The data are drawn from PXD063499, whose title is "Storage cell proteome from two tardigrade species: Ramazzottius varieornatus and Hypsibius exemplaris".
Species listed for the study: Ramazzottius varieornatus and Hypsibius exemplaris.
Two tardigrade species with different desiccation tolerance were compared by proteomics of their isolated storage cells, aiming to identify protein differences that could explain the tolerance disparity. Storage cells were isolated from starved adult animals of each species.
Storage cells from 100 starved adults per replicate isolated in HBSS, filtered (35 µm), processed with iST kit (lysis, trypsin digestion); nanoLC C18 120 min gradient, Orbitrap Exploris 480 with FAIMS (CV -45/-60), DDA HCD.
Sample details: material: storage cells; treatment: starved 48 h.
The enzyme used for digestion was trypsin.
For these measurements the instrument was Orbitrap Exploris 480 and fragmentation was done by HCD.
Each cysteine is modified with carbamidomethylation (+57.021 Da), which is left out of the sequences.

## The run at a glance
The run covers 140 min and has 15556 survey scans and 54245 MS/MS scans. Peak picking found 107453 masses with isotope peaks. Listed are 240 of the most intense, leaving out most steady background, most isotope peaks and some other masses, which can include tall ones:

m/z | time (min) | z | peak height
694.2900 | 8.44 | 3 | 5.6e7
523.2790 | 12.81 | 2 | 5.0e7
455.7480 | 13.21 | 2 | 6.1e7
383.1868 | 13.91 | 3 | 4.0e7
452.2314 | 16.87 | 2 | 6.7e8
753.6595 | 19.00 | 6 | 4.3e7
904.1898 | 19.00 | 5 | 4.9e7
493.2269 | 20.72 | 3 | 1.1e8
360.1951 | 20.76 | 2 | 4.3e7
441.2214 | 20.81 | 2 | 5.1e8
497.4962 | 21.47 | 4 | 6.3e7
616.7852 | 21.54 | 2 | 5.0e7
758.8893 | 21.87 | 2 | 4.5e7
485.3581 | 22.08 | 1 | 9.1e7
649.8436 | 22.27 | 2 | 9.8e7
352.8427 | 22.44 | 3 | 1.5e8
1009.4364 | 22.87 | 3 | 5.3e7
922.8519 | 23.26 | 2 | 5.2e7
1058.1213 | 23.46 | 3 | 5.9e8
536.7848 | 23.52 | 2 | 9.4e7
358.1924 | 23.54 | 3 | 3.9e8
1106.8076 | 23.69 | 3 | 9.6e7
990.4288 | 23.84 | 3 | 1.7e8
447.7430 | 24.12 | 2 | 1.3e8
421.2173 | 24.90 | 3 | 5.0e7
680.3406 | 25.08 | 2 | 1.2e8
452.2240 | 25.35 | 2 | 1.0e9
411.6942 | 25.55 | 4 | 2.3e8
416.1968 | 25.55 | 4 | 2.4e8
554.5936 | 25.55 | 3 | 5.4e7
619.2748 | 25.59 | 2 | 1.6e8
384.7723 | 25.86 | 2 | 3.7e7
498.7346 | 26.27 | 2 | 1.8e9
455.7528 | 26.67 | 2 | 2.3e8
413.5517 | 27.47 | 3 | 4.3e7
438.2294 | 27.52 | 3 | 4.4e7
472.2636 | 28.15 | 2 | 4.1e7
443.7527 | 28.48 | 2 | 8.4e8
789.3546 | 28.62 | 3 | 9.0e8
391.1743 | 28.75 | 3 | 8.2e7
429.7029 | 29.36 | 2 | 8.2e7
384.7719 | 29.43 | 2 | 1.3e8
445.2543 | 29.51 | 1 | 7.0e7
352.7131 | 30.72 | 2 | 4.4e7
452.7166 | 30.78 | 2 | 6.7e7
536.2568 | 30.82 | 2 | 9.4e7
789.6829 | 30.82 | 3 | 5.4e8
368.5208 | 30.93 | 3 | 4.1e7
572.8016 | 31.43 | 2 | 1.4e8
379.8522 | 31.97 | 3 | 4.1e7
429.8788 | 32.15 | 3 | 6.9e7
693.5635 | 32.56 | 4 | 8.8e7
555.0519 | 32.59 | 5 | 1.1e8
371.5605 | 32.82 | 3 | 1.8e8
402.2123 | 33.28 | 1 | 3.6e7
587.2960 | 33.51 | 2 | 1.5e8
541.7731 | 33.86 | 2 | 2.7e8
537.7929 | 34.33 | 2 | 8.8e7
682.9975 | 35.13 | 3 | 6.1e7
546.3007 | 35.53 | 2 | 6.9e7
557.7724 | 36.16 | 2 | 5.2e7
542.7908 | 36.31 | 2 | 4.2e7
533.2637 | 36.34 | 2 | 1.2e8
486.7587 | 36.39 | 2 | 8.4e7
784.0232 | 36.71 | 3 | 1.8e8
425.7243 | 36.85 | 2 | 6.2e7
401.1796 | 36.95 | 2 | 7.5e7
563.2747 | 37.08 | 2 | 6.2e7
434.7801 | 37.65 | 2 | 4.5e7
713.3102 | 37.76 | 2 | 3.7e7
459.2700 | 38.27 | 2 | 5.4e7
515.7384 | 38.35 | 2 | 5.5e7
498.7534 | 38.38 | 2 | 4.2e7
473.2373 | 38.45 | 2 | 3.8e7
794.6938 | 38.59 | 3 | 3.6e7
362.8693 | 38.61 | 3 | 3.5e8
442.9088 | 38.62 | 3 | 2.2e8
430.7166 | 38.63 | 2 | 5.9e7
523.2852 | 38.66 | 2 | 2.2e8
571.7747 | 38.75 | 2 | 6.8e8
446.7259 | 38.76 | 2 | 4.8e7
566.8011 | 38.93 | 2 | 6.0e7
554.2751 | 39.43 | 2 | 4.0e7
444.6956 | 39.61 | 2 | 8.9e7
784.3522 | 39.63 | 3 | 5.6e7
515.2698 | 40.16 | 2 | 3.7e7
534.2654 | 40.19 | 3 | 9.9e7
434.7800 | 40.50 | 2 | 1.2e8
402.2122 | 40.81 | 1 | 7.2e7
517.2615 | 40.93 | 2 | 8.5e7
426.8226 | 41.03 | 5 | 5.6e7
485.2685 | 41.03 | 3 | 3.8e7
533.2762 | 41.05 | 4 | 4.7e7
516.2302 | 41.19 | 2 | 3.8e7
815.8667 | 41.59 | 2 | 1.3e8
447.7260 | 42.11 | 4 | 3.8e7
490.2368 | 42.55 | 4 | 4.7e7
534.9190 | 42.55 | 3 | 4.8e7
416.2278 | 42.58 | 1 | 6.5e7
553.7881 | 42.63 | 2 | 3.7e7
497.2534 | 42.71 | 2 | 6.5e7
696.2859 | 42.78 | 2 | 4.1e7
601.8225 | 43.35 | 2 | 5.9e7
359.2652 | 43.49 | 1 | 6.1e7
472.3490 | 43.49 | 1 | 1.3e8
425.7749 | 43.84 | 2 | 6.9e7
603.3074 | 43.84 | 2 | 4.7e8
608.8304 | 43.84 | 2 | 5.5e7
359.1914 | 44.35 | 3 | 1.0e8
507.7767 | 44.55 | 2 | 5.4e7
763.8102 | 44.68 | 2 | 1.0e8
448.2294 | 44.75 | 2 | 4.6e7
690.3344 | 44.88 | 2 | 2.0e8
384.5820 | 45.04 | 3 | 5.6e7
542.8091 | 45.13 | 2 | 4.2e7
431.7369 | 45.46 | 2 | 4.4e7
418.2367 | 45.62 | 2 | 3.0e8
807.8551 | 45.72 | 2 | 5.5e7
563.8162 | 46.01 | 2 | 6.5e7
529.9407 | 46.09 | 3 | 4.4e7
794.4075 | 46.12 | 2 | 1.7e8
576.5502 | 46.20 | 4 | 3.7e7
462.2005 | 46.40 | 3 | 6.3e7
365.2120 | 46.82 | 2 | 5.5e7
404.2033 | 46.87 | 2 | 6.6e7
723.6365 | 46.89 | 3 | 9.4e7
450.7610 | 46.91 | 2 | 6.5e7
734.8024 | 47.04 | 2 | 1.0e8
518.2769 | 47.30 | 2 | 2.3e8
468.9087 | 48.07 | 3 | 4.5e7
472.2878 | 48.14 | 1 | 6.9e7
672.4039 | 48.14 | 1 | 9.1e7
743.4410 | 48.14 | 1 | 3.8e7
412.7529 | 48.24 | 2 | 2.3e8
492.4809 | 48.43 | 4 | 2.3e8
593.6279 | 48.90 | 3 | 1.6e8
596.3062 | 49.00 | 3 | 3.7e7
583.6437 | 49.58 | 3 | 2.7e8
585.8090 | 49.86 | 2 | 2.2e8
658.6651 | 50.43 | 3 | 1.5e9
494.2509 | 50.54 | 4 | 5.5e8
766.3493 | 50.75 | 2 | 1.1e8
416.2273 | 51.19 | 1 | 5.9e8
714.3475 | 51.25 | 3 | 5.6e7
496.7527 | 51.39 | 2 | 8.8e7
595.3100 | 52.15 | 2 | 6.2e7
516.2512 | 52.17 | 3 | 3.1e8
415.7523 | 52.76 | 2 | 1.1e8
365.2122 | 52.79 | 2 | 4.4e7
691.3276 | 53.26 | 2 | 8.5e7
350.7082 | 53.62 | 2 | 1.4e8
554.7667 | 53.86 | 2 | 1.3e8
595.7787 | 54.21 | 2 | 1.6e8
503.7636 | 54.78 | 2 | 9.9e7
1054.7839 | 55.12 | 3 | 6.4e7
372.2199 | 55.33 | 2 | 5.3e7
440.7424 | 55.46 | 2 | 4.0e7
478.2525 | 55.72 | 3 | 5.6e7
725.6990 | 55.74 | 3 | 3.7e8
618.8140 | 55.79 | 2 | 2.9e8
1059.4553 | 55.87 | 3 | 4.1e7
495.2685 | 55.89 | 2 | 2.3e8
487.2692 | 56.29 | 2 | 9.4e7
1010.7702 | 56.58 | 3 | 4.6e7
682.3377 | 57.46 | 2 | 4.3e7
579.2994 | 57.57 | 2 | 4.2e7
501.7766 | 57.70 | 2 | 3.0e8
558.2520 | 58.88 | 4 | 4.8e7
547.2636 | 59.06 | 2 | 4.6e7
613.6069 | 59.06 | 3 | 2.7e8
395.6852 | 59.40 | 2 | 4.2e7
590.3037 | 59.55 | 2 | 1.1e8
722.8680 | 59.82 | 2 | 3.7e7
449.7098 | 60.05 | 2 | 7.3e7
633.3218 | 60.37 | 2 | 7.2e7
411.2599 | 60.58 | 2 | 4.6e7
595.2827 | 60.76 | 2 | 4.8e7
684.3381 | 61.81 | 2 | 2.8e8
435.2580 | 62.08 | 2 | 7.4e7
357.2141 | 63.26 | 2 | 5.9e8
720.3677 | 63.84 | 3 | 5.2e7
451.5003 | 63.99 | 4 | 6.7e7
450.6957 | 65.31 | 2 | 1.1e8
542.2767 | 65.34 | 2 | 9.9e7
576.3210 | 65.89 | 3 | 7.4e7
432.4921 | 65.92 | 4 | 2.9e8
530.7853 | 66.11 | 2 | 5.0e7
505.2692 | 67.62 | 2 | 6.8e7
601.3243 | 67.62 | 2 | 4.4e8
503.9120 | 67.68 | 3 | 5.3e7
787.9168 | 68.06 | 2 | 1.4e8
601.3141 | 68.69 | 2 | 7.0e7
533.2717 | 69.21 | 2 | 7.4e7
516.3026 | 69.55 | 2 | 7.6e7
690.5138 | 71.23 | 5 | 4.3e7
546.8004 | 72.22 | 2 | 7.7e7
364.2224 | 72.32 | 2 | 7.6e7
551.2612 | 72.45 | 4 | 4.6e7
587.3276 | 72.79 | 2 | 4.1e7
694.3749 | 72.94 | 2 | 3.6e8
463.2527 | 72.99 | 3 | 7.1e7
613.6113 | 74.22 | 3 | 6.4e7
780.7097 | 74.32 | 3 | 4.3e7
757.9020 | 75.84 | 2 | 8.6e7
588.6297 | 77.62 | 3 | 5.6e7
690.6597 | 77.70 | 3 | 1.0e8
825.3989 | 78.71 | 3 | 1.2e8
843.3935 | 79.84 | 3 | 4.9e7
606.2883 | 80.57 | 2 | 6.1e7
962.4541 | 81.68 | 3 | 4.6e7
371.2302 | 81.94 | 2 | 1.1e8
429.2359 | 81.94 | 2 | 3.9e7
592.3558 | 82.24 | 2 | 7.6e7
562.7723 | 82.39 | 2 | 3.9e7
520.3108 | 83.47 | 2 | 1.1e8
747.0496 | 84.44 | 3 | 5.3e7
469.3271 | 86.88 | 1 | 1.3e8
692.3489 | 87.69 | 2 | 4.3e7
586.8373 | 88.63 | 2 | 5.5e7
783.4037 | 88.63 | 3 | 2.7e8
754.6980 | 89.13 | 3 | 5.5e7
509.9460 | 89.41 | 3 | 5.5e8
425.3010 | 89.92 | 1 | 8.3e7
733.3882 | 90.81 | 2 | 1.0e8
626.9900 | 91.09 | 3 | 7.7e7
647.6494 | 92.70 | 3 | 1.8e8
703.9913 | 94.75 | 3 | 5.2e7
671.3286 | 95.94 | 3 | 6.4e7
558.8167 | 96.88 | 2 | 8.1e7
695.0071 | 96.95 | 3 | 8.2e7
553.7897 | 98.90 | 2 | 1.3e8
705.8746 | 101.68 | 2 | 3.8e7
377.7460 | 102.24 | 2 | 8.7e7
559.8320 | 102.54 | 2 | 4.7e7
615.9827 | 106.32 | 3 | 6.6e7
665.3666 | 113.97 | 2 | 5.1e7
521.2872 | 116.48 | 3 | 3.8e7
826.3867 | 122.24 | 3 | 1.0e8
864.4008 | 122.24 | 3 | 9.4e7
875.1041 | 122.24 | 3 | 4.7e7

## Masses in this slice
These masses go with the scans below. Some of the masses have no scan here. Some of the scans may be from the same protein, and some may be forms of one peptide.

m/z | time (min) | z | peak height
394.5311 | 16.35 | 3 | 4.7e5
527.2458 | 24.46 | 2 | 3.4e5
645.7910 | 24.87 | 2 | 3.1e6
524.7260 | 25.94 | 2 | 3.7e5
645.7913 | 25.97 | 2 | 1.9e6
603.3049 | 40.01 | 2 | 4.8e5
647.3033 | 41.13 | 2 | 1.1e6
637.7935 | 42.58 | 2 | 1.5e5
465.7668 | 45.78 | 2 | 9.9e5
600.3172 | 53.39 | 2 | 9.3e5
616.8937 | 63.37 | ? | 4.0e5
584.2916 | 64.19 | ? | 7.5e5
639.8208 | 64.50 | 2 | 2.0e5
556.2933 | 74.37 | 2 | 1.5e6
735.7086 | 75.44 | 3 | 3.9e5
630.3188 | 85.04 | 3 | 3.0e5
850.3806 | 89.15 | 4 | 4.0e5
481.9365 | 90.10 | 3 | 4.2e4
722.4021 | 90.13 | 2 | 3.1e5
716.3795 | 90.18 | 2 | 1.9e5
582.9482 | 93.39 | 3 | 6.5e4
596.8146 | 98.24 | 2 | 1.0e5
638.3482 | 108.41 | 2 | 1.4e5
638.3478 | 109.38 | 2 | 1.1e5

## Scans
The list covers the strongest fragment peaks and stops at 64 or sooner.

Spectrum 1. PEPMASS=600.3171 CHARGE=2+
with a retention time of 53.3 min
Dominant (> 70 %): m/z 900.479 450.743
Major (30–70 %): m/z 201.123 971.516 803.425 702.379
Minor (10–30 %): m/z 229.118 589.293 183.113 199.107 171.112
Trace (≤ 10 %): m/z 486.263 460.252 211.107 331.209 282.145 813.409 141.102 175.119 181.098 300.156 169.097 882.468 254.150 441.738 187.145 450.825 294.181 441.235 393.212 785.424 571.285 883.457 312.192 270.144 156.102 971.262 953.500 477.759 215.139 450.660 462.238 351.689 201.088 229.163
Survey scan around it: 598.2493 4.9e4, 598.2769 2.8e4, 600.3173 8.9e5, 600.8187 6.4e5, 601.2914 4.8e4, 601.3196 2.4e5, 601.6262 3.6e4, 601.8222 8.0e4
Explained peaks: internal AP-CO at 141.10 | internal AP at 169.10 | internal VA at 171.11 | y1 at 175.12 | internal PT-H2O at 181.10 | internal TL-CO at 187.15 | internal PT at 199.11 | a2 at 201.12 | b2-H2O at 211.11 | internal TL at 215.14 | b2 at 229.12 | internal APT at 270.14 | b3-H2O at 282.15 | internal PTL-H2O at 294.18 | b3 at 300.16 | internal PTL at 312.19 | y3 at 331.21 | y6²⁺ at 351.69 | y7-H2O²⁺ at 393.21 | internal PTLE at 441.24 | y8-H2O²⁺ at 441.74 | y8²⁺ at 450.74 | y4 at 460.25 | y9²⁺ at 486.26 | y5-H2O at 571.29 | y5 at 589.29 | y6 at 702.38 | y7 at 803.43 | y8-H2O at 882.47 | y8-NH3 at 883.46 | y8 at 900.48 | y9-H2O at 953.50 | y9 at 971.52
Candidate: EVAPTLEEGVR 99%
Protein: Protein phosphatase PP2A regulatory subunit A (RvY_01331-1, A0A1D1UGU8)

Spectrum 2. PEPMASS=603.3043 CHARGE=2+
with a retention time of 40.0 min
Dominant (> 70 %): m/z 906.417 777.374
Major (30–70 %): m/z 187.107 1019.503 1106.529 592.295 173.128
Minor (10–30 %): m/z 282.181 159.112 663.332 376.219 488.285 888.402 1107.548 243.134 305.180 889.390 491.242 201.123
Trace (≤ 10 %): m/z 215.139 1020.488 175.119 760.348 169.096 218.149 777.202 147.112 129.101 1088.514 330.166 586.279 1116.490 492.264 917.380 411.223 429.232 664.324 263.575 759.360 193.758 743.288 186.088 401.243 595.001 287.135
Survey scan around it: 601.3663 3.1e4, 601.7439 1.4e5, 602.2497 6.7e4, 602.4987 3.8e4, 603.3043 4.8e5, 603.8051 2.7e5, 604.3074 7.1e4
Explained peaks: y1-H2O at 129.10 | y1 at 147.11 | a2 at 159.11 | b2-H2O at 169.10 | internal NA at 186.09 | b2 at 187.11 | y2-NH3 at 201.12 | internal IE-CO at 215.14 | y2 at 218.15 | internal IE at 243.13 | b3-H2O at 282.18 | internal NAT at 287.14 | y3 at 305.18 | internal SIE at 330.17 | y4 at 376.22 | b4-H2O at 411.22 | b4 at 429.23 | y5 at 491.24 | y6 at 592.30 | y7 at 663.33 | y8-H2O at 759.36 | y8-NH3 at 760.35 | y8 at 777.37 | y9-H2O at 888.40 | y9-NH3 at 889.39 | y9 at 906.42 | y10 at 1019.50 | y11-H2O at 1088.51 | y11 at 1106.53
Candidate: VSIENATDASAK 99%
Protein: Interferon-related developmental regulator N-terminal domain-containing protein (RvY_17687-1, A0A1D1W315)

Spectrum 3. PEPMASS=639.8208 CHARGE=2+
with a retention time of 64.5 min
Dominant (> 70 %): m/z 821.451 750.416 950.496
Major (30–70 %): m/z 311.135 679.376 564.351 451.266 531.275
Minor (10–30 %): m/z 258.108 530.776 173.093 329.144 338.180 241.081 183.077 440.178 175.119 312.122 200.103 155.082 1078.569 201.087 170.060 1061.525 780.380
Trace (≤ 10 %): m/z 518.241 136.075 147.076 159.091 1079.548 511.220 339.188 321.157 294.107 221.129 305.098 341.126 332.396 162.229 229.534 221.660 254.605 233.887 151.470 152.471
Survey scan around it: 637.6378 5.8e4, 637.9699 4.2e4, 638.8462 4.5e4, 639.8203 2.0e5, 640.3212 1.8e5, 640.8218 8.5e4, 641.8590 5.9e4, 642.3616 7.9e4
Explained peaks: Imm-Y at 136.08 | a2 at 173.09 | y1 at 175.12 | b2-H2O at 183.08 | internal AQ at 200.10 | b2 at 201.09 | internal QE at 258.11 | b3-H2O at 311.14 | b3-NH3 at 312.12 | y2-NH3 at 321.16 | b3 at 329.14 | y2 at 338.18 | b4-H2O at 440.18 | y3 at 451.27 | b5-H2O at 511.22 | y9-H2O²⁺ at 530.78 | y9-NH3²⁺ at 531.28 | y4 at 564.35 | y5 at 679.38 | y6 at 750.42 | y7 at 821.45 | y8 at 950.50 | y9-NH3 at 1061.53 | y9 at 1078.57
Candidate: EAQEAADILYR 99%
Protein: ADP-ribosylation factor-related protein 1 (RvY_07382-1, A0A1D1V832)

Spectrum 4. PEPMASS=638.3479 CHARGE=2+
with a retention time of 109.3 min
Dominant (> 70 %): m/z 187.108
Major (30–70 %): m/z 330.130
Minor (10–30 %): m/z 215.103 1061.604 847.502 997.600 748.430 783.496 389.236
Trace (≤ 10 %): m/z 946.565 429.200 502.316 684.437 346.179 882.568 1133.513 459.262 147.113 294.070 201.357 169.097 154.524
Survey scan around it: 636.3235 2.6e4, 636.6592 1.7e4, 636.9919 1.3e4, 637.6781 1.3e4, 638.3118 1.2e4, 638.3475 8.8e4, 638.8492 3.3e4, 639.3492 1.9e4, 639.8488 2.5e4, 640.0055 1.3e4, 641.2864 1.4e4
Explained peaks: y1 at 147.11 | a2 at 187.11 | b2 at 215.10 | b3 at 330.13 | internal VVM[Oxidation] at 346.18 | y3 at 389.24 | b4 at 429.20 | internal VM[Oxidation]VL at 459.26 | y6 at 748.43 | y7-CH4SO at 783.50 | y7 at 847.50 | y8-CH4SO at 882.57 | y8 at 946.57 | y9-CH4SO at 997.60 | y9 at 1061.60
Candidate: DVDVVM[Oxidation]VLLEK 99%
Protein: ADP-ribosylation factor-related protein 1 (RvY_07382-1, A0A1D1V832)

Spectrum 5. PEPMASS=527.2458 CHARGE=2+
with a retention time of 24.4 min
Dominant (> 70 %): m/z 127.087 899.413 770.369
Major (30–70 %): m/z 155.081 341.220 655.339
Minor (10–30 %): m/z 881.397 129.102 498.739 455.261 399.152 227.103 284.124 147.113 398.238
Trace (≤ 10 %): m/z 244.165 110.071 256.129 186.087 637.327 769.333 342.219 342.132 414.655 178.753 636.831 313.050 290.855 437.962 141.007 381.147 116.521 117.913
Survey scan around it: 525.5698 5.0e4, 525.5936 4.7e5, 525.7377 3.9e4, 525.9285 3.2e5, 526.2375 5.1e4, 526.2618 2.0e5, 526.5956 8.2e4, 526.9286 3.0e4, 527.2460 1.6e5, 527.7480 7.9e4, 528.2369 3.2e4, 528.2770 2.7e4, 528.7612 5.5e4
Explained peaks: a2 at 127.09 | y1-H2O at 129.10 | y1 at 147.11 | b2 at 155.08 | internal AGG at 186.09 | internal PE at 227.10 | y2 at 244.17 | a3 at 256.13 | b3 at 284.12 | y3 at 341.22 | internal PED at 342.13 | b4-H2O at 381.15 | y4 at 398.24 | b4 at 399.15 | y5 at 455.26 | y10²⁺ at 498.74 | y7-H2O at 637.33 | y7 at 655.34 | y8 at 770.37 | y9-H2O at 881.40 | y9 at 899.41
Candidate: GPEDEAGGPPK 99%
Protein: EF-hand domain-containing protein (RvY_04156-1, A0A1D1UU67)

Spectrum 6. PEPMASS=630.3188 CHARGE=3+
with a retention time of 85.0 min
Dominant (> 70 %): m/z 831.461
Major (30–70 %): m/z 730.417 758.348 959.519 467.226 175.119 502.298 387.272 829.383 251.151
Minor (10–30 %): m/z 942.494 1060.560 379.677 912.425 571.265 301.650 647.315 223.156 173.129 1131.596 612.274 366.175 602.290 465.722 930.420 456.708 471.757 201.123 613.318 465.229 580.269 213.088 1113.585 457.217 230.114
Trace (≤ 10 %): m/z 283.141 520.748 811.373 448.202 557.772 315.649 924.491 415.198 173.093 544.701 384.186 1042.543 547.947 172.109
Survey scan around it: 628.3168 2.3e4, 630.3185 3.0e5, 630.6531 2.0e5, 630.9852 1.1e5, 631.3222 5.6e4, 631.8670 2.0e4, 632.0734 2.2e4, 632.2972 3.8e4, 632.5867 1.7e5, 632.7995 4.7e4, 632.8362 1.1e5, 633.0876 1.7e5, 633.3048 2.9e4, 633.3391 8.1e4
Explained peaks: internal AT at 173.09 | internal TV-CO at 173.13 | y1 at 175.12 | internal TV at 201.12 | a2 at 223.16 | internal TQ at 230.11 | b2 at 251.15 | b5²⁺ at 315.65 | b3 at 366.18 | b6²⁺ at 379.68 | y3 at 387.27 | b7²⁺ at 415.20 | b8-H2O²⁺ at 456.71 | b8²⁺ at 465.72 | b4 at 467.23 | y8-NH3²⁺ at 471.76 | y4 at 502.30 | b9-H2O²⁺ at 520.75 | b10-H2O²⁺ at 571.27 | b10²⁺ at 580.27 | b5-H2O at 612.27 | y6 at 730.42 | b6 at 758.35 | b7-H2O at 811.37 | b7 at 829.38 | y7 at 831.46 | b8-H2O at 912.43 | b8 at 930.42 | y8-NH3 at 942.49 | y8 at 959.52 | y9-H2O at 1042.54 | y9 at 1060.56 | y10-H2O at 1113.59 | y10 at 1131.60
Candidate: HLDTYQATQTVEDLVR 99%
Protein: Proteasome subunit alpha type (RvY_09800-1, A0A1D1VAM5)

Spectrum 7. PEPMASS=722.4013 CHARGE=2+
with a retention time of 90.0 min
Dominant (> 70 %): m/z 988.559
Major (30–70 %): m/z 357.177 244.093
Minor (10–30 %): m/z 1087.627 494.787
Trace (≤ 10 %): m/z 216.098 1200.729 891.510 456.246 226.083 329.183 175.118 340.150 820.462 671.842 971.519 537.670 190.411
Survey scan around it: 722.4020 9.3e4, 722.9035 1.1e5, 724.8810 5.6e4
Explained peaks: y1 at 175.12 | a2 at 216.10 | b2-H2O at 226.08 | b2 at 244.09 | a3 at 329.18 | b3-NH3 at 340.15 | b3 at 357.18 | b4 at 456.25 | y8²⁺ at 494.79 | y6 at 820.46 | y7 at 891.51 | y8-NH3 at 971.52 | y8 at 988.56 | y9 at 1087.63 | y10 at 1200.73
Candidate: NELVPAYQQLLR 99%
Protein: Protein phosphatase PP2A regulatory subunit A (RvY_01331-1, A0A1D1UGU8)

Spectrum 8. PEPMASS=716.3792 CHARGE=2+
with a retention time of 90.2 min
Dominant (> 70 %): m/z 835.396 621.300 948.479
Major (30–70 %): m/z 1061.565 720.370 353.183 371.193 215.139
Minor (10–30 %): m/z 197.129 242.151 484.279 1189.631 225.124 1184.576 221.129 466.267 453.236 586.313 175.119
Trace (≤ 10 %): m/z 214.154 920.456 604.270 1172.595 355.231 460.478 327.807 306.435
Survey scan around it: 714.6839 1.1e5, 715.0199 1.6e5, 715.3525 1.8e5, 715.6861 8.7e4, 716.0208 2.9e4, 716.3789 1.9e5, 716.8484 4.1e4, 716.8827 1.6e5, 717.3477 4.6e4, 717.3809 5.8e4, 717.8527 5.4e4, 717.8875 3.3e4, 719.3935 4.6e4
Explained peaks: y1 at 175.12 | internal VP at 197.13 | internal IQ-CO at 214.15 | a2 at 215.14 | b2-H2O at 225.12 | internal IQ at 242.15 | b3-H2O at 353.18 | b3 at 371.19 | b4-H2O at 466.27 | b4 at 484.28 | y10-H2O²⁺ at 586.31 | y5-NH3 at 604.27 | y5 at 621.30 | y6 at 720.37 | y7 at 835.40 | y8 at 948.48 | y9 at 1061.57 | y10-NH3 at 1172.60 | y10 at 1189.63
Candidate: EIQLIDVPGYER 99%
Protein: ADP-ribosylation factor-related protein 1 (RvY_07382-1, A0A1D1V832)

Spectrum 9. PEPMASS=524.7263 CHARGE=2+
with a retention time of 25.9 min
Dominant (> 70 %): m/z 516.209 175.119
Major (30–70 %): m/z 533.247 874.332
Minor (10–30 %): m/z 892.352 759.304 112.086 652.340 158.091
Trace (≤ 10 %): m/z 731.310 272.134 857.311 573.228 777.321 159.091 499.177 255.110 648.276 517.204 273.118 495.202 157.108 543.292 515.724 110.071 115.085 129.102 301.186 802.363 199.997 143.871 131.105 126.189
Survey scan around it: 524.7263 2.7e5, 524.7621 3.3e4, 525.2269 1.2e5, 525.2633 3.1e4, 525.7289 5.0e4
Explained peaks: Imm-R-NH3 at 112.09 | y1-H2O at 157.11 | y1-NH3 at 158.09 | Imm-W at 159.09 | y1 at 175.12 | b2-NH3 at 255.11 | b2 at 272.13 | y2-NH3 at 273.12 | b4-NH3 at 499.18 | prec-H2O²⁺ at 515.72 | b4 at 516.21 | y4 at 533.25 | b5 at 573.23 | y5 at 648.28 | a6 at 731.31 | b6 at 759.30 | y6 at 777.32 | b7-NH3 at 857.31 | b7 at 874.33 | y7 at 892.35
Candidate: RDEDGWDR 99%
Protein: WAP domain-containing protein (RvY_06739-1, A0A1D1V007)

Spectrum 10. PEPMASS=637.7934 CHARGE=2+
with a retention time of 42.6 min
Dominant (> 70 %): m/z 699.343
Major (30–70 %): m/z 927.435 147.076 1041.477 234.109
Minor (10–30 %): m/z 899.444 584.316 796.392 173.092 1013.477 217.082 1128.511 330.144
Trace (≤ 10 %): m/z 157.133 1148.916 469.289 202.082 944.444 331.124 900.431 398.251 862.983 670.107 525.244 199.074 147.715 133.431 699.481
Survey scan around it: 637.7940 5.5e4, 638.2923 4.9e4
Explained peaks: y1 at 147.08 | internal NS at 202.08 | y2-NH3 at 217.08 | y2 at 234.11 | y3-H2O at 330.14 | y3-NH3 at 331.12 | b3 at 398.25 | b4 at 469.29 | b5 at 584.32 | b6 at 699.34 | b7 at 796.39 | a8 at 899.44 | b8 at 927.44 | a9 at 1013.48 | b9 at 1041.48 | b10 at 1128.51
Candidate: RLQADDPMNSQ 99%
Protein: WAP domain-containing protein (RvY_06739-1, A0A1D1V007)

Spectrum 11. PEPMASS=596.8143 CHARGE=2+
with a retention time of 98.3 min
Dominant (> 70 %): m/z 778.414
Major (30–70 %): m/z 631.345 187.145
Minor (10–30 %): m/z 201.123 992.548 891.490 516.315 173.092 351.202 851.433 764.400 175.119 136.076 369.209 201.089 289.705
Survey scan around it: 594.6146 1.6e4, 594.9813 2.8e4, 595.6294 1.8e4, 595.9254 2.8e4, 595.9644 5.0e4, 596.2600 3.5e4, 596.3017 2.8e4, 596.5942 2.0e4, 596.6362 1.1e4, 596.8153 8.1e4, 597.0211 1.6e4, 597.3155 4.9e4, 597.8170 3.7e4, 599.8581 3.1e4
Explained peaks: a2 at 173.09 | y1 at 175.12 | b2 at 201.09 | y4 at 516.32 | y5 at 631.35 | y6 at 778.41 | y7 at 891.49 | y8 at 992.55
Candidate: EATLFDIVER 99%
Protein: Interferon-related developmental regulator N-terminal domain-containing protein (RvY_17687-1, A0A1D1W315)

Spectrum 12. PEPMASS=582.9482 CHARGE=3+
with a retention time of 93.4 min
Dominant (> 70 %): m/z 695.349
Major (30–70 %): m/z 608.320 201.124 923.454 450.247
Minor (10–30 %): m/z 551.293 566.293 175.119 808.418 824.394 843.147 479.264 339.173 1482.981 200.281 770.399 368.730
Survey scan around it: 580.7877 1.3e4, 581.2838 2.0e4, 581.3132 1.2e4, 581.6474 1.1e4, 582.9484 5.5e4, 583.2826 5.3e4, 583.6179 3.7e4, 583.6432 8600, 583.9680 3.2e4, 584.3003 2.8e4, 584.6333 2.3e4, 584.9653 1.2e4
Explained peaks: y1 at 175.12 | a2 at 201.12 | y6-H2O²⁺ at 339.17 | y3 at 450.25 | b4 at 479.26 | y4 at 551.29 | b5 at 566.29 | y5 at 608.32 | y6 at 695.35 | b7 at 808.42 | y7 at 824.39 | b8 at 923.45
Candidate: DILHSIEDESGTFQR 99%
Protein: Interferon-related developmental regulator N-terminal domain-containing protein (RvY_17687-1, A0A1D1W315)

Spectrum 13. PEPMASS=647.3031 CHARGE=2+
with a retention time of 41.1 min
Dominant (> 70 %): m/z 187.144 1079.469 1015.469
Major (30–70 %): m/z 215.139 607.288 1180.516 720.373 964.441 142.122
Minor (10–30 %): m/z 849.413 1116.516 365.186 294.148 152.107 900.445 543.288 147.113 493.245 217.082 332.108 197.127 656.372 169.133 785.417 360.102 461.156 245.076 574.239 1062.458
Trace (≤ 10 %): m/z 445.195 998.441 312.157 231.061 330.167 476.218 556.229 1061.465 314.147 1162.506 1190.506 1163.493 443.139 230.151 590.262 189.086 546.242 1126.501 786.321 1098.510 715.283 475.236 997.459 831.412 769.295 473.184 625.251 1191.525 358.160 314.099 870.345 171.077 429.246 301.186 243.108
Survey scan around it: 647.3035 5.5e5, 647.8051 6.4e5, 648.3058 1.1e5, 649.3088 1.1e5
Explained peaks: y1 at 147.11 | a2 at 187.14 | internal TD-CO at 189.09 | b2-H2O at 197.13 | b2 at 215.14 | internal TD at 217.08 | y2-CH4SO at 230.15 | internal DD at 231.06 | internal NQ at 243.11 | internal DE at 245.08 | y2 at 294.15 | y3-CH4SO at 301.19 | b3-H2O at 312.16 | internal TDD-H2O at 314.10 | internal NQA at 314.15 | b3 at 330.17 | internal TDD at 332.11 | internal DEL at 358.16 | internal DDE at 360.10 | y3 at 365.19 | y4-CH4SO at 429.25 | b4 at 445.20 | y4-H2O at 475.24 | y4-NH3 at 476.22 | y4 at 493.25 | y5-CH4SO at 543.29 | a5 at 546.24 | b5-H2O at 556.23 | b5 at 574.24 | y5-NH3 at 590.26 | y5 at 607.29 | y6-CH4SO at 656.37 | y6 at 720.37 | y7-CH4SO at 785.42 | y7-H2O at 831.41 | y7 at 849.41 | y8-CH4SO at 900.45 | y8 at 964.44 | y9-CH4SO at 1015.47 | y9-H2O at 1061.47 | y9 at 1079.47 | y10-CH4SO at 1116.52 | y10-H2O at 1162.51 | y10-NH3 at 1163.49 | y10 at 1180.52
Candidate: LTDDELNQAM[Oxidation]K 99%
Protein: EF-hand domain-containing protein (RvY_04156-1, A0A1D1UU67)

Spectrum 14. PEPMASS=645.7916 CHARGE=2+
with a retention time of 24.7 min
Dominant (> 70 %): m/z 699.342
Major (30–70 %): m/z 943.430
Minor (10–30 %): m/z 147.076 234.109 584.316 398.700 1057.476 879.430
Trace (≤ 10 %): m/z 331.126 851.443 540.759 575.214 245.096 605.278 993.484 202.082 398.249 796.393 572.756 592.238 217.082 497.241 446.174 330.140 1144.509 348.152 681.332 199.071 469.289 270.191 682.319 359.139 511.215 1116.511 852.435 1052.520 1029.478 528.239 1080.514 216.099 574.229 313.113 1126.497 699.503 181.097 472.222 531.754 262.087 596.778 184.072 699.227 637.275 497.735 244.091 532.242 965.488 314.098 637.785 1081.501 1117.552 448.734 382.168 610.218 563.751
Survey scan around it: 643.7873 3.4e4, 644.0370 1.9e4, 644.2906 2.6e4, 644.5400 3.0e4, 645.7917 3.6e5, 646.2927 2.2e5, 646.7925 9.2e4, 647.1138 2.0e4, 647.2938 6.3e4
Against scan 10, this peptide measures about 16.00 Da heavier. Shared peaks include that scan's b3, b4, b5, b6, b7, y1 and y2. Shifted by that mass: that scan's b8 to 943.43, b9 to 1057.48, b10 to 1144.51.
Explained peaks: y1 at 147.08 | internal NS-H2O at 184.07 | internal NS at 202.08 | y2-H2O at 216.10 | y2-NH3 at 217.08 | y2 at 234.11 | internal PM[Oxidation] at 245.10 | internal M[Oxidation]N at 262.09 | b2 at 270.19 | y3-H2O at 330.14 | y3-NH3 at 331.13 | y3 at 348.15 | internal PM[Oxidation]N at 359.14 | b3 at 398.25 | b7²⁺ at 398.70 | internal PM[Oxidation]NS at 446.17 | b4 at 469.29 | b8²⁺ at 472.22 | y5-CH4SO at 528.24 | b10-H2O²⁺ at 563.75 | b10²⁺ at 572.76 | y5-H2O at 574.23 | y5-NH3 at 575.21 | b5 at 584.32 | y5 at 592.24 | prec-NH3²⁺ at 637.28 | b6-H2O at 681.33 | b6-NH3 at 682.32 | b6 at 699.34 | b7 at 796.39 | b8-CH4SO at 879.43 | b8 at 943.43 | a9 at 1029.48 | b9 at 1057.48 | b10-CH4SO at 1080.51 | a10 at 1116.51 | b10-H2O at 1126.50 | b10 at 1144.51
Candidate: RLQADDPM[Oxidation]NSQ 99%
Protein: WAP domain-containing protein (RvY_06739-1, A0A1D1V007)

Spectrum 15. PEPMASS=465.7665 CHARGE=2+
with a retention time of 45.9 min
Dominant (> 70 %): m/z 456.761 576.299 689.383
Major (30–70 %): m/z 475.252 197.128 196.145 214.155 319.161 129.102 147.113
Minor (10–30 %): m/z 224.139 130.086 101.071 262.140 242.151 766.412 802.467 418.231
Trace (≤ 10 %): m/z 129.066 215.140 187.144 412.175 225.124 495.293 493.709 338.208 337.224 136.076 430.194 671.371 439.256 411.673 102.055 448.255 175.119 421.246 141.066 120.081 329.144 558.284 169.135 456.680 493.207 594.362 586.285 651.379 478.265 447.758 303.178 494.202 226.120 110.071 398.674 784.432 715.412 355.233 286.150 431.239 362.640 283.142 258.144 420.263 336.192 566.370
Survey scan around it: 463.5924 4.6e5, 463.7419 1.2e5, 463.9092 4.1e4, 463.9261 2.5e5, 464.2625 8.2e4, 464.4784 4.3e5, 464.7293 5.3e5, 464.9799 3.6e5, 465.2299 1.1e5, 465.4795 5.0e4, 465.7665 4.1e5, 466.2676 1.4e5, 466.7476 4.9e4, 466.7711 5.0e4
Explained peaks: a1 at 101.07 | y1-H2O at 129.10 | y1-NH3 at 130.09 | y1 at 147.11 | internal LT-CO at 187.14 | internal LT-H2O at 197.13 | a2 at 214.16 | internal LT at 215.14 | b2-H2O at 224.14 | b2-NH3 at 225.12 | b2 at 242.15 | internal TGV at 258.14 | y2 at 262.14 | y3 at 319.16 | internal GVGD at 329.14 | y7-H2O²⁺ at 336.19 | b3-H2O at 337.22 | b3-NH3 at 338.21 | b3 at 355.23 | y4 at 418.23 | b4-NH3 at 439.26 | prec-H2O²⁺ at 456.76 | y5 at 475.25 | b5-H2O at 495.29 | y6-H2O at 558.28 | y6 at 576.30 | b6-H2O at 594.36 | b7-H2O at 651.38 | y7-H2O at 671.37 | y7 at 689.38 | b8-H2O at 766.41 | y8 at 802.47
Candidate: QLLTGVGDK 99%
Protein: EF-hand domain-containing protein (RvY_04156-1, A0A1D1UU67)

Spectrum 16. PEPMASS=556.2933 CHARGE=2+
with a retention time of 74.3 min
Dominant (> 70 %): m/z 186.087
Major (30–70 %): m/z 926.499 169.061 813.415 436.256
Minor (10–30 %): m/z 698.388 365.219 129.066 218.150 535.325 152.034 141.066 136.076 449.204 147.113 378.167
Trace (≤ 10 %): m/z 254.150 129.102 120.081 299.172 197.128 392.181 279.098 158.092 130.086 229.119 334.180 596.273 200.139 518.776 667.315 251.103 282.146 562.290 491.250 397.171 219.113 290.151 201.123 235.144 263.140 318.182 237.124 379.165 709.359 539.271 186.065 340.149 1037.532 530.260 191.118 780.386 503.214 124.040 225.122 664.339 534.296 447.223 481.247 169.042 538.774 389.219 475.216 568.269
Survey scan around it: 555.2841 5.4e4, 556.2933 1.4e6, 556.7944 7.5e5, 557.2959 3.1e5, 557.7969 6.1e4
Explained peaks: Imm-F at 120.08 | y1-H2O at 129.10 | y1-NH3 at 130.09 | Imm-Y at 136.08 | y1 at 147.11 | a2 at 158.09 | b2-NH3 at 169.06 | b2 at 186.09 | internal AF-CO at 191.12 | y2-H2O at 200.14 | y2-NH3 at 201.12 | y2 at 218.15 | internal AF at 219.11 | internal LD at 229.12 | internal YV-CO at 235.14 | internal DY-CO at 251.10 | internal YV at 263.14 | internal DY at 279.10 | b3-NH3 at 282.15 | internal AFA at 290.15 | b3 at 299.17 | internal VAF at 318.18 | y3 at 365.22 | internal DYV at 378.17 | internal VAFA at 389.22 | internal LDY at 392.18 | b4-NH3 at 397.17 | y4 at 436.26 | internal DYVA at 449.20 | internal YVAF at 481.25 | internal LDYV at 491.25 | y9-H2O²⁺ at 518.78 | y5 at 535.33 | y6 at 698.39 | y7 at 813.42 | y8 at 926.50 | y9-NH3 at 1037.53
Candidate: GQLDYVAFAK 99%
Protein: EF-hand domain-containing protein (RvY_04156-1, A0A1D1UU67)

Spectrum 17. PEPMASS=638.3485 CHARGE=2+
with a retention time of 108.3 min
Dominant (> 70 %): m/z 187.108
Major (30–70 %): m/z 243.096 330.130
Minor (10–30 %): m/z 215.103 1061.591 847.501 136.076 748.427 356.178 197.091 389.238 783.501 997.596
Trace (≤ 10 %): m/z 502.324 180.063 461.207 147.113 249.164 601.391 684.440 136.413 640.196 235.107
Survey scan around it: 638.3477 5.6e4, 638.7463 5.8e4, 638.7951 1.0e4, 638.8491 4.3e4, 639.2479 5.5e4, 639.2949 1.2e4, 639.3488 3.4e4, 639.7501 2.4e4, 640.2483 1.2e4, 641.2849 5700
Same precursor as scan 4. Recurring here: that scan's b2, b3, y1, y3, y6, y7 and y9.
Explained peaks: y1 at 147.11 | a2 at 187.11 | b2-H2O at 197.09 | b2 at 215.10 | b3 at 330.13 | y3 at 389.24 | internal DVVM[Oxidation] at 461.21 | y4 at 502.32 | y5 at 601.39 | y6 at 748.43 | y7-CH4SO at 783.50 | y7 at 847.50 | y9-CH4SO at 997.60 | y9 at 1061.59
Candidate: DVDVVM[Oxidation]VLLEK 99%
Protein: ADP-ribosylation factor-related protein 1 (RvY_07382-1, A0A1D1V832)

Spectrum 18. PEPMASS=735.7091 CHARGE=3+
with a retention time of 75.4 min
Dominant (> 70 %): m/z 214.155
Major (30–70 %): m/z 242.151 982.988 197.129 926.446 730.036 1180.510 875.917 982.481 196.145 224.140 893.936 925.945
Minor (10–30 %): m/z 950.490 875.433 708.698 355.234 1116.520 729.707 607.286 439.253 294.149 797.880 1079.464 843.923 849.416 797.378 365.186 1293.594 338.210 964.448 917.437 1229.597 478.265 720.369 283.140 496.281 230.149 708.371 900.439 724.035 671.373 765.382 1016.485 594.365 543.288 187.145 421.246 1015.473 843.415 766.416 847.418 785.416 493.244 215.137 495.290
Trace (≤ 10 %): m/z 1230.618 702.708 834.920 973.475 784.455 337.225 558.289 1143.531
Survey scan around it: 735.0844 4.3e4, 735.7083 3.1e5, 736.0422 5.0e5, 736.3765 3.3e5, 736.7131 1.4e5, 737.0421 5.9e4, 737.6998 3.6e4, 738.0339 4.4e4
Compared with scan 13, the neutral mass is about 911.51 Da heavier. Shared peaks include that scan's y3, y4, y5, y6, y7, y8, y9 and y10.
Explained peaks: internal LT-CO at 187.15 | internal LT-H2O at 197.13 | a2 at 214.16 | internal LT at 215.14 | b2-H2O at 224.14 | y2-CH4SO at 230.15 | b2 at 242.15 | y2 at 294.15 | b3-H2O at 337.23 | b3-NH3 at 338.21 | b3 at 355.23 | y3 at 365.19 | b4-NH3 at 439.25 | y4 at 493.24 | b5-H2O at 495.29 | b5-NH3 at 496.28 | y5-CH4SO at 543.29 | b6-H2O at 594.37 | y5 at 607.29 | y6 at 720.37 | prec-H2O³⁺ at 729.71 | prec-NH3³⁺ at 730.04 | y14-CH4SO²⁺ at 765.38 | b8-H2O at 766.42 | y7-CH4SO at 785.42 | y14²⁺ at 797.38 | y14²⁺+i at 797.88 | y7 at 849.42 | y16²⁺ at 875.43 | y8-CH4SO at 900.44 | y17-NH3²⁺ at 917.44 | y17²⁺ at 925.95 | y17²⁺+i at 926.45 | y18-CH4SO²⁺ at 950.49 | y8 at 964.45 | y18-H2O²⁺ at 973.48 | y18²⁺ at 982.48 | y18²⁺+i at 982.99 | y9-CH4SO at 1015.47 | y9-CH4SO+i at 1016.49 | y9 at 1079.46 | y10-CH4SO at 1116.52 | y10 at 1180.51 | y11-CH4SO at 1229.60 | y11 at 1293.59
Candidate: QLLTGVGDKLTDDELNQAM[Oxidation]K 99%
Protein: EF-hand domain-containing protein (RvY_04156-1, A0A1D1UU67)

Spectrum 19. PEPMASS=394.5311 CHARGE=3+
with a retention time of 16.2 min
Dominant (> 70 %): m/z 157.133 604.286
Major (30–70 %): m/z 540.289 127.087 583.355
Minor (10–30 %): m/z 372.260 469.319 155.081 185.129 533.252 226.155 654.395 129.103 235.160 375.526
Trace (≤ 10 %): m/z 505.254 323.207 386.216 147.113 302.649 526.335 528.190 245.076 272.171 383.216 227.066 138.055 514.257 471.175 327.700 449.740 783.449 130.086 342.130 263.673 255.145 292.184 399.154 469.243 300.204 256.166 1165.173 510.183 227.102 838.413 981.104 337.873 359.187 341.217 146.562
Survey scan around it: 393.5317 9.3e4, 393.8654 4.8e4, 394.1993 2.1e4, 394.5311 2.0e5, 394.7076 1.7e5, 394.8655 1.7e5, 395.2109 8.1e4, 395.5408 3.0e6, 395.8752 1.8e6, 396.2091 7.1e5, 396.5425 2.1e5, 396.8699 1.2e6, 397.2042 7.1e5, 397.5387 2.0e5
Against scan 5, this peptide measures about 128.09 Da heavier. Shared peaks include scan 5's b2, b4 and y1. Shifted by that mass: scan 5's y2 to 372.26 (y3 here), y3 to 469.32 (y4 here), y4 to 526.34 (y5 here), y5 to 583.36 (y6 here), y7 to 783.45 (y8 here).
Explained peaks: a2 at 127.09 | y1-H2O at 129.10 | y1-NH3 at 130.09 | y1 at 147.11 | b2 at 155.08 | y4²⁺ at 235.16 | y5²⁺ at 263.67 | y6²⁺ at 292.18 | internal PPK at 323.21 | y7²⁺ at 327.70 | internal PED at 342.13 | y3 at 372.26 | y11³⁺ at 375.53 | y8-H2O²⁺ at 383.22 | b4 at 399.15 | y9²⁺ at 449.74 | y4 at 469.32 | internal PEDE at 471.18 | y10-H2O²⁺ at 505.25 | b5-H2O at 510.18 | y10²⁺ at 514.26 | y5 at 526.34 | b5 at 528.19 | y6 at 583.36 | y7 at 654.40 | y8 at 783.45
Candidate: GPEDEAGGPPKK 99%
Protein: EF-hand domain-containing protein (RvY_04156-1, A0A1D1UU67)

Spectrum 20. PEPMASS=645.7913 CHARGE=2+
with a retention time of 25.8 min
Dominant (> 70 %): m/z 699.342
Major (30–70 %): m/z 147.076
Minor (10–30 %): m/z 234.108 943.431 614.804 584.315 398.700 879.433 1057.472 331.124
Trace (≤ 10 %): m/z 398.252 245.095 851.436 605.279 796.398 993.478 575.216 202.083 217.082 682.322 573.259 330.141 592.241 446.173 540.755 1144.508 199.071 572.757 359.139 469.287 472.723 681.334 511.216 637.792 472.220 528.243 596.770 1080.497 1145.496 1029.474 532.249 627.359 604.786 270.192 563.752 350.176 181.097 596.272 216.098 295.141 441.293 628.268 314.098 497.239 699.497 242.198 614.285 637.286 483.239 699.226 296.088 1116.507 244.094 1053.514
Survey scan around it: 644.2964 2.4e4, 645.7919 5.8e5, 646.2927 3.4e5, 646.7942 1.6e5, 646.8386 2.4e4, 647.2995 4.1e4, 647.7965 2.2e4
The same precursor as scan 14. Recurring here: scan 14's b8, b8²⁺, b9, b10, b10²⁺, y1, y2 and y5.
Explained peaks: y1 at 147.08 | internal NS at 202.08 | y2-H2O at 216.10 | y2-NH3 at 217.08 | y2 at 234.11 | a2 at 242.20 | internal PM[Oxidation] at 245.10 | b2 at 270.19 | y3-H2O at 330.14 | y3-NH3 at 331.12 | b6²⁺ at 350.18 | internal PM[Oxidation]N at 359.14 | b3 at 398.25 | b7²⁺ at 398.70 | a4 at 441.29 | internal PM[Oxidation]NS at 446.17 | b4 at 469.29 | b8²⁺ at 472.22 | b8²⁺+i at 472.72 | y5-CH4SO at 528.24 | b10-H2O²⁺ at 563.75 | b10²⁺ at 572.76 | b10²⁺+i at 573.26 | y5-NH3 at 575.22 | b5 at 584.32 | y5 at 592.24 | b6-H2O at 681.33 | b6-NH3 at 682.32 | b6 at 699.34 | b7 at 796.40 | b8-CH4SO at 879.43 | b8 at 943.43 | b9-CH4SO at 993.48 | a9 at 1029.47 | b9 at 1057.47 | a10 at 1116.51 | b10 at 1144.51
Candidate: RLQADDPM[Oxidation]NSQ 99%
Protein: WAP domain-containing protein (RvY_06739-1, A0A1D1V007)

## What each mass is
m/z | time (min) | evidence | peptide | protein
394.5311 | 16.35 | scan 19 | GPEDEAGGPPKK | EF-hand domain-containing protein (A0A1D1UU67)
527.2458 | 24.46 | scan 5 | GPEDEAGGPPK | EF-hand domain-containing protein (A0A1D1UU67)
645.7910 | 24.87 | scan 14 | RLQADDPM[Oxidation]NSQ | WAP domain-containing protein (A0A1D1V007)
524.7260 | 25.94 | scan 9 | RDEDGWDR | WAP domain-containing protein (A0A1D1V007)
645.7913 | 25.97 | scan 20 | RLQADDPM[Oxidation]NSQ | WAP domain-containing protein (A0A1D1V007)
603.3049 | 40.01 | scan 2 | VSIENATDASAK | Interferon-related developmental regulator N-terminal domain-containing protein (A0A1D1W315)
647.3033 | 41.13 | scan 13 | LTDDELNQAM[Oxidation]K | EF-hand domain-containing protein (A0A1D1UU67)
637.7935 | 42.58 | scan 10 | RLQADDPMNSQ | WAP domain-containing protein (A0A1D1V007)
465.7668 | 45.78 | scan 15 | QLLTGVGDK | EF-hand domain-containing protein (A0A1D1UU67)
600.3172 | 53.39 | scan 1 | EVAPTLEEGVR | Protein phosphatase PP2A regulatory subunit A (A0A1D1UGU8)
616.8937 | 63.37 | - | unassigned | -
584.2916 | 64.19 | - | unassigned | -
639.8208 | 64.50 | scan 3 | EAQEAADILYR | ADP-ribosylation factor-related protein 1 (A0A1D1V832)
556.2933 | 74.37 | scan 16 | GQLDYVAFAK | EF-hand domain-containing protein (A0A1D1UU67)
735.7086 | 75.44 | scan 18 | QLLTGVGDKLTDDELNQAM[Oxidation]K | EF-hand domain-containing protein (A0A1D1UU67)
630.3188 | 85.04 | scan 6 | HLDTYQATQTVEDLVR | Proteasome subunit alpha type (A0A1D1VAM5)
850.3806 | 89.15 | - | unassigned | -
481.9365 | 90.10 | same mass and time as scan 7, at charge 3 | NELVPAYQQLLR | Protein phosphatase PP2A regulatory subunit A (A0A1D1UGU8)
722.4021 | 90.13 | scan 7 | NELVPAYQQLLR | Protein phosphatase PP2A regulatory subunit A (A0A1D1UGU8)
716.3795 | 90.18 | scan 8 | EIQLIDVPGYER | ADP-ribosylation factor-related protein 1 (A0A1D1V832)
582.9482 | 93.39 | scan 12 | DILHSIEDESGTFQR | Interferon-related developmental regulator N-terminal domain-containing protein (A0A1D1W315)
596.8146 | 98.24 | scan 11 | EATLFDIVER | Interferon-related developmental regulator N-terminal domain-containing protein (A0A1D1W315)
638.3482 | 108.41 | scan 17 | DVDVVM[Oxidation]VLLEK | ADP-ribosylation factor-related protein 1 (A0A1D1V832)
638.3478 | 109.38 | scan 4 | DVDVVM[Oxidation]VLLEK | ADP-ribosylation factor-related protein 1 (A0A1D1V832)

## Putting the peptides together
- Scans 1 and 7: 2 peptides of Protein phosphatase PP2A regulatory subunit A (RvY_01331-1, A0A1D1UGU8). These scans cover residues 298-309 and 563-573 of its 604 residues.
- Scans 2, 11 and 12: 3 peptides of Interferon-related developmental regulator N-terminal domain-containing protein (RvY_17687-1, A0A1D1W315). These scans cover residues 69-80, 106-115 and 324-338 of its 437 residues.
- Scans 3, 4, 8 and 17: 3 peptides of ADP-ribosylation factor-related protein 1 (RvY_07382-1, A0A1D1V832). These scans cover residues 103-114, 146-156 and 184-194 of its 263 residues.
- Scans 5, 13, 15, 16, 18 and 19: 6 peptides of EF-hand domain-containing protein (RvY_04156-1, A0A1D1UU67). These scans cover residues 120-139, 146-155 and 160-171 of its 171 residues.
- Scans 9, 10, 14 and 20: 2 peptides of WAP domain-containing protein (RvY_06739-1, A0A1D1V007). These scans cover residues 80-90 and 131-138 of its 476 residues.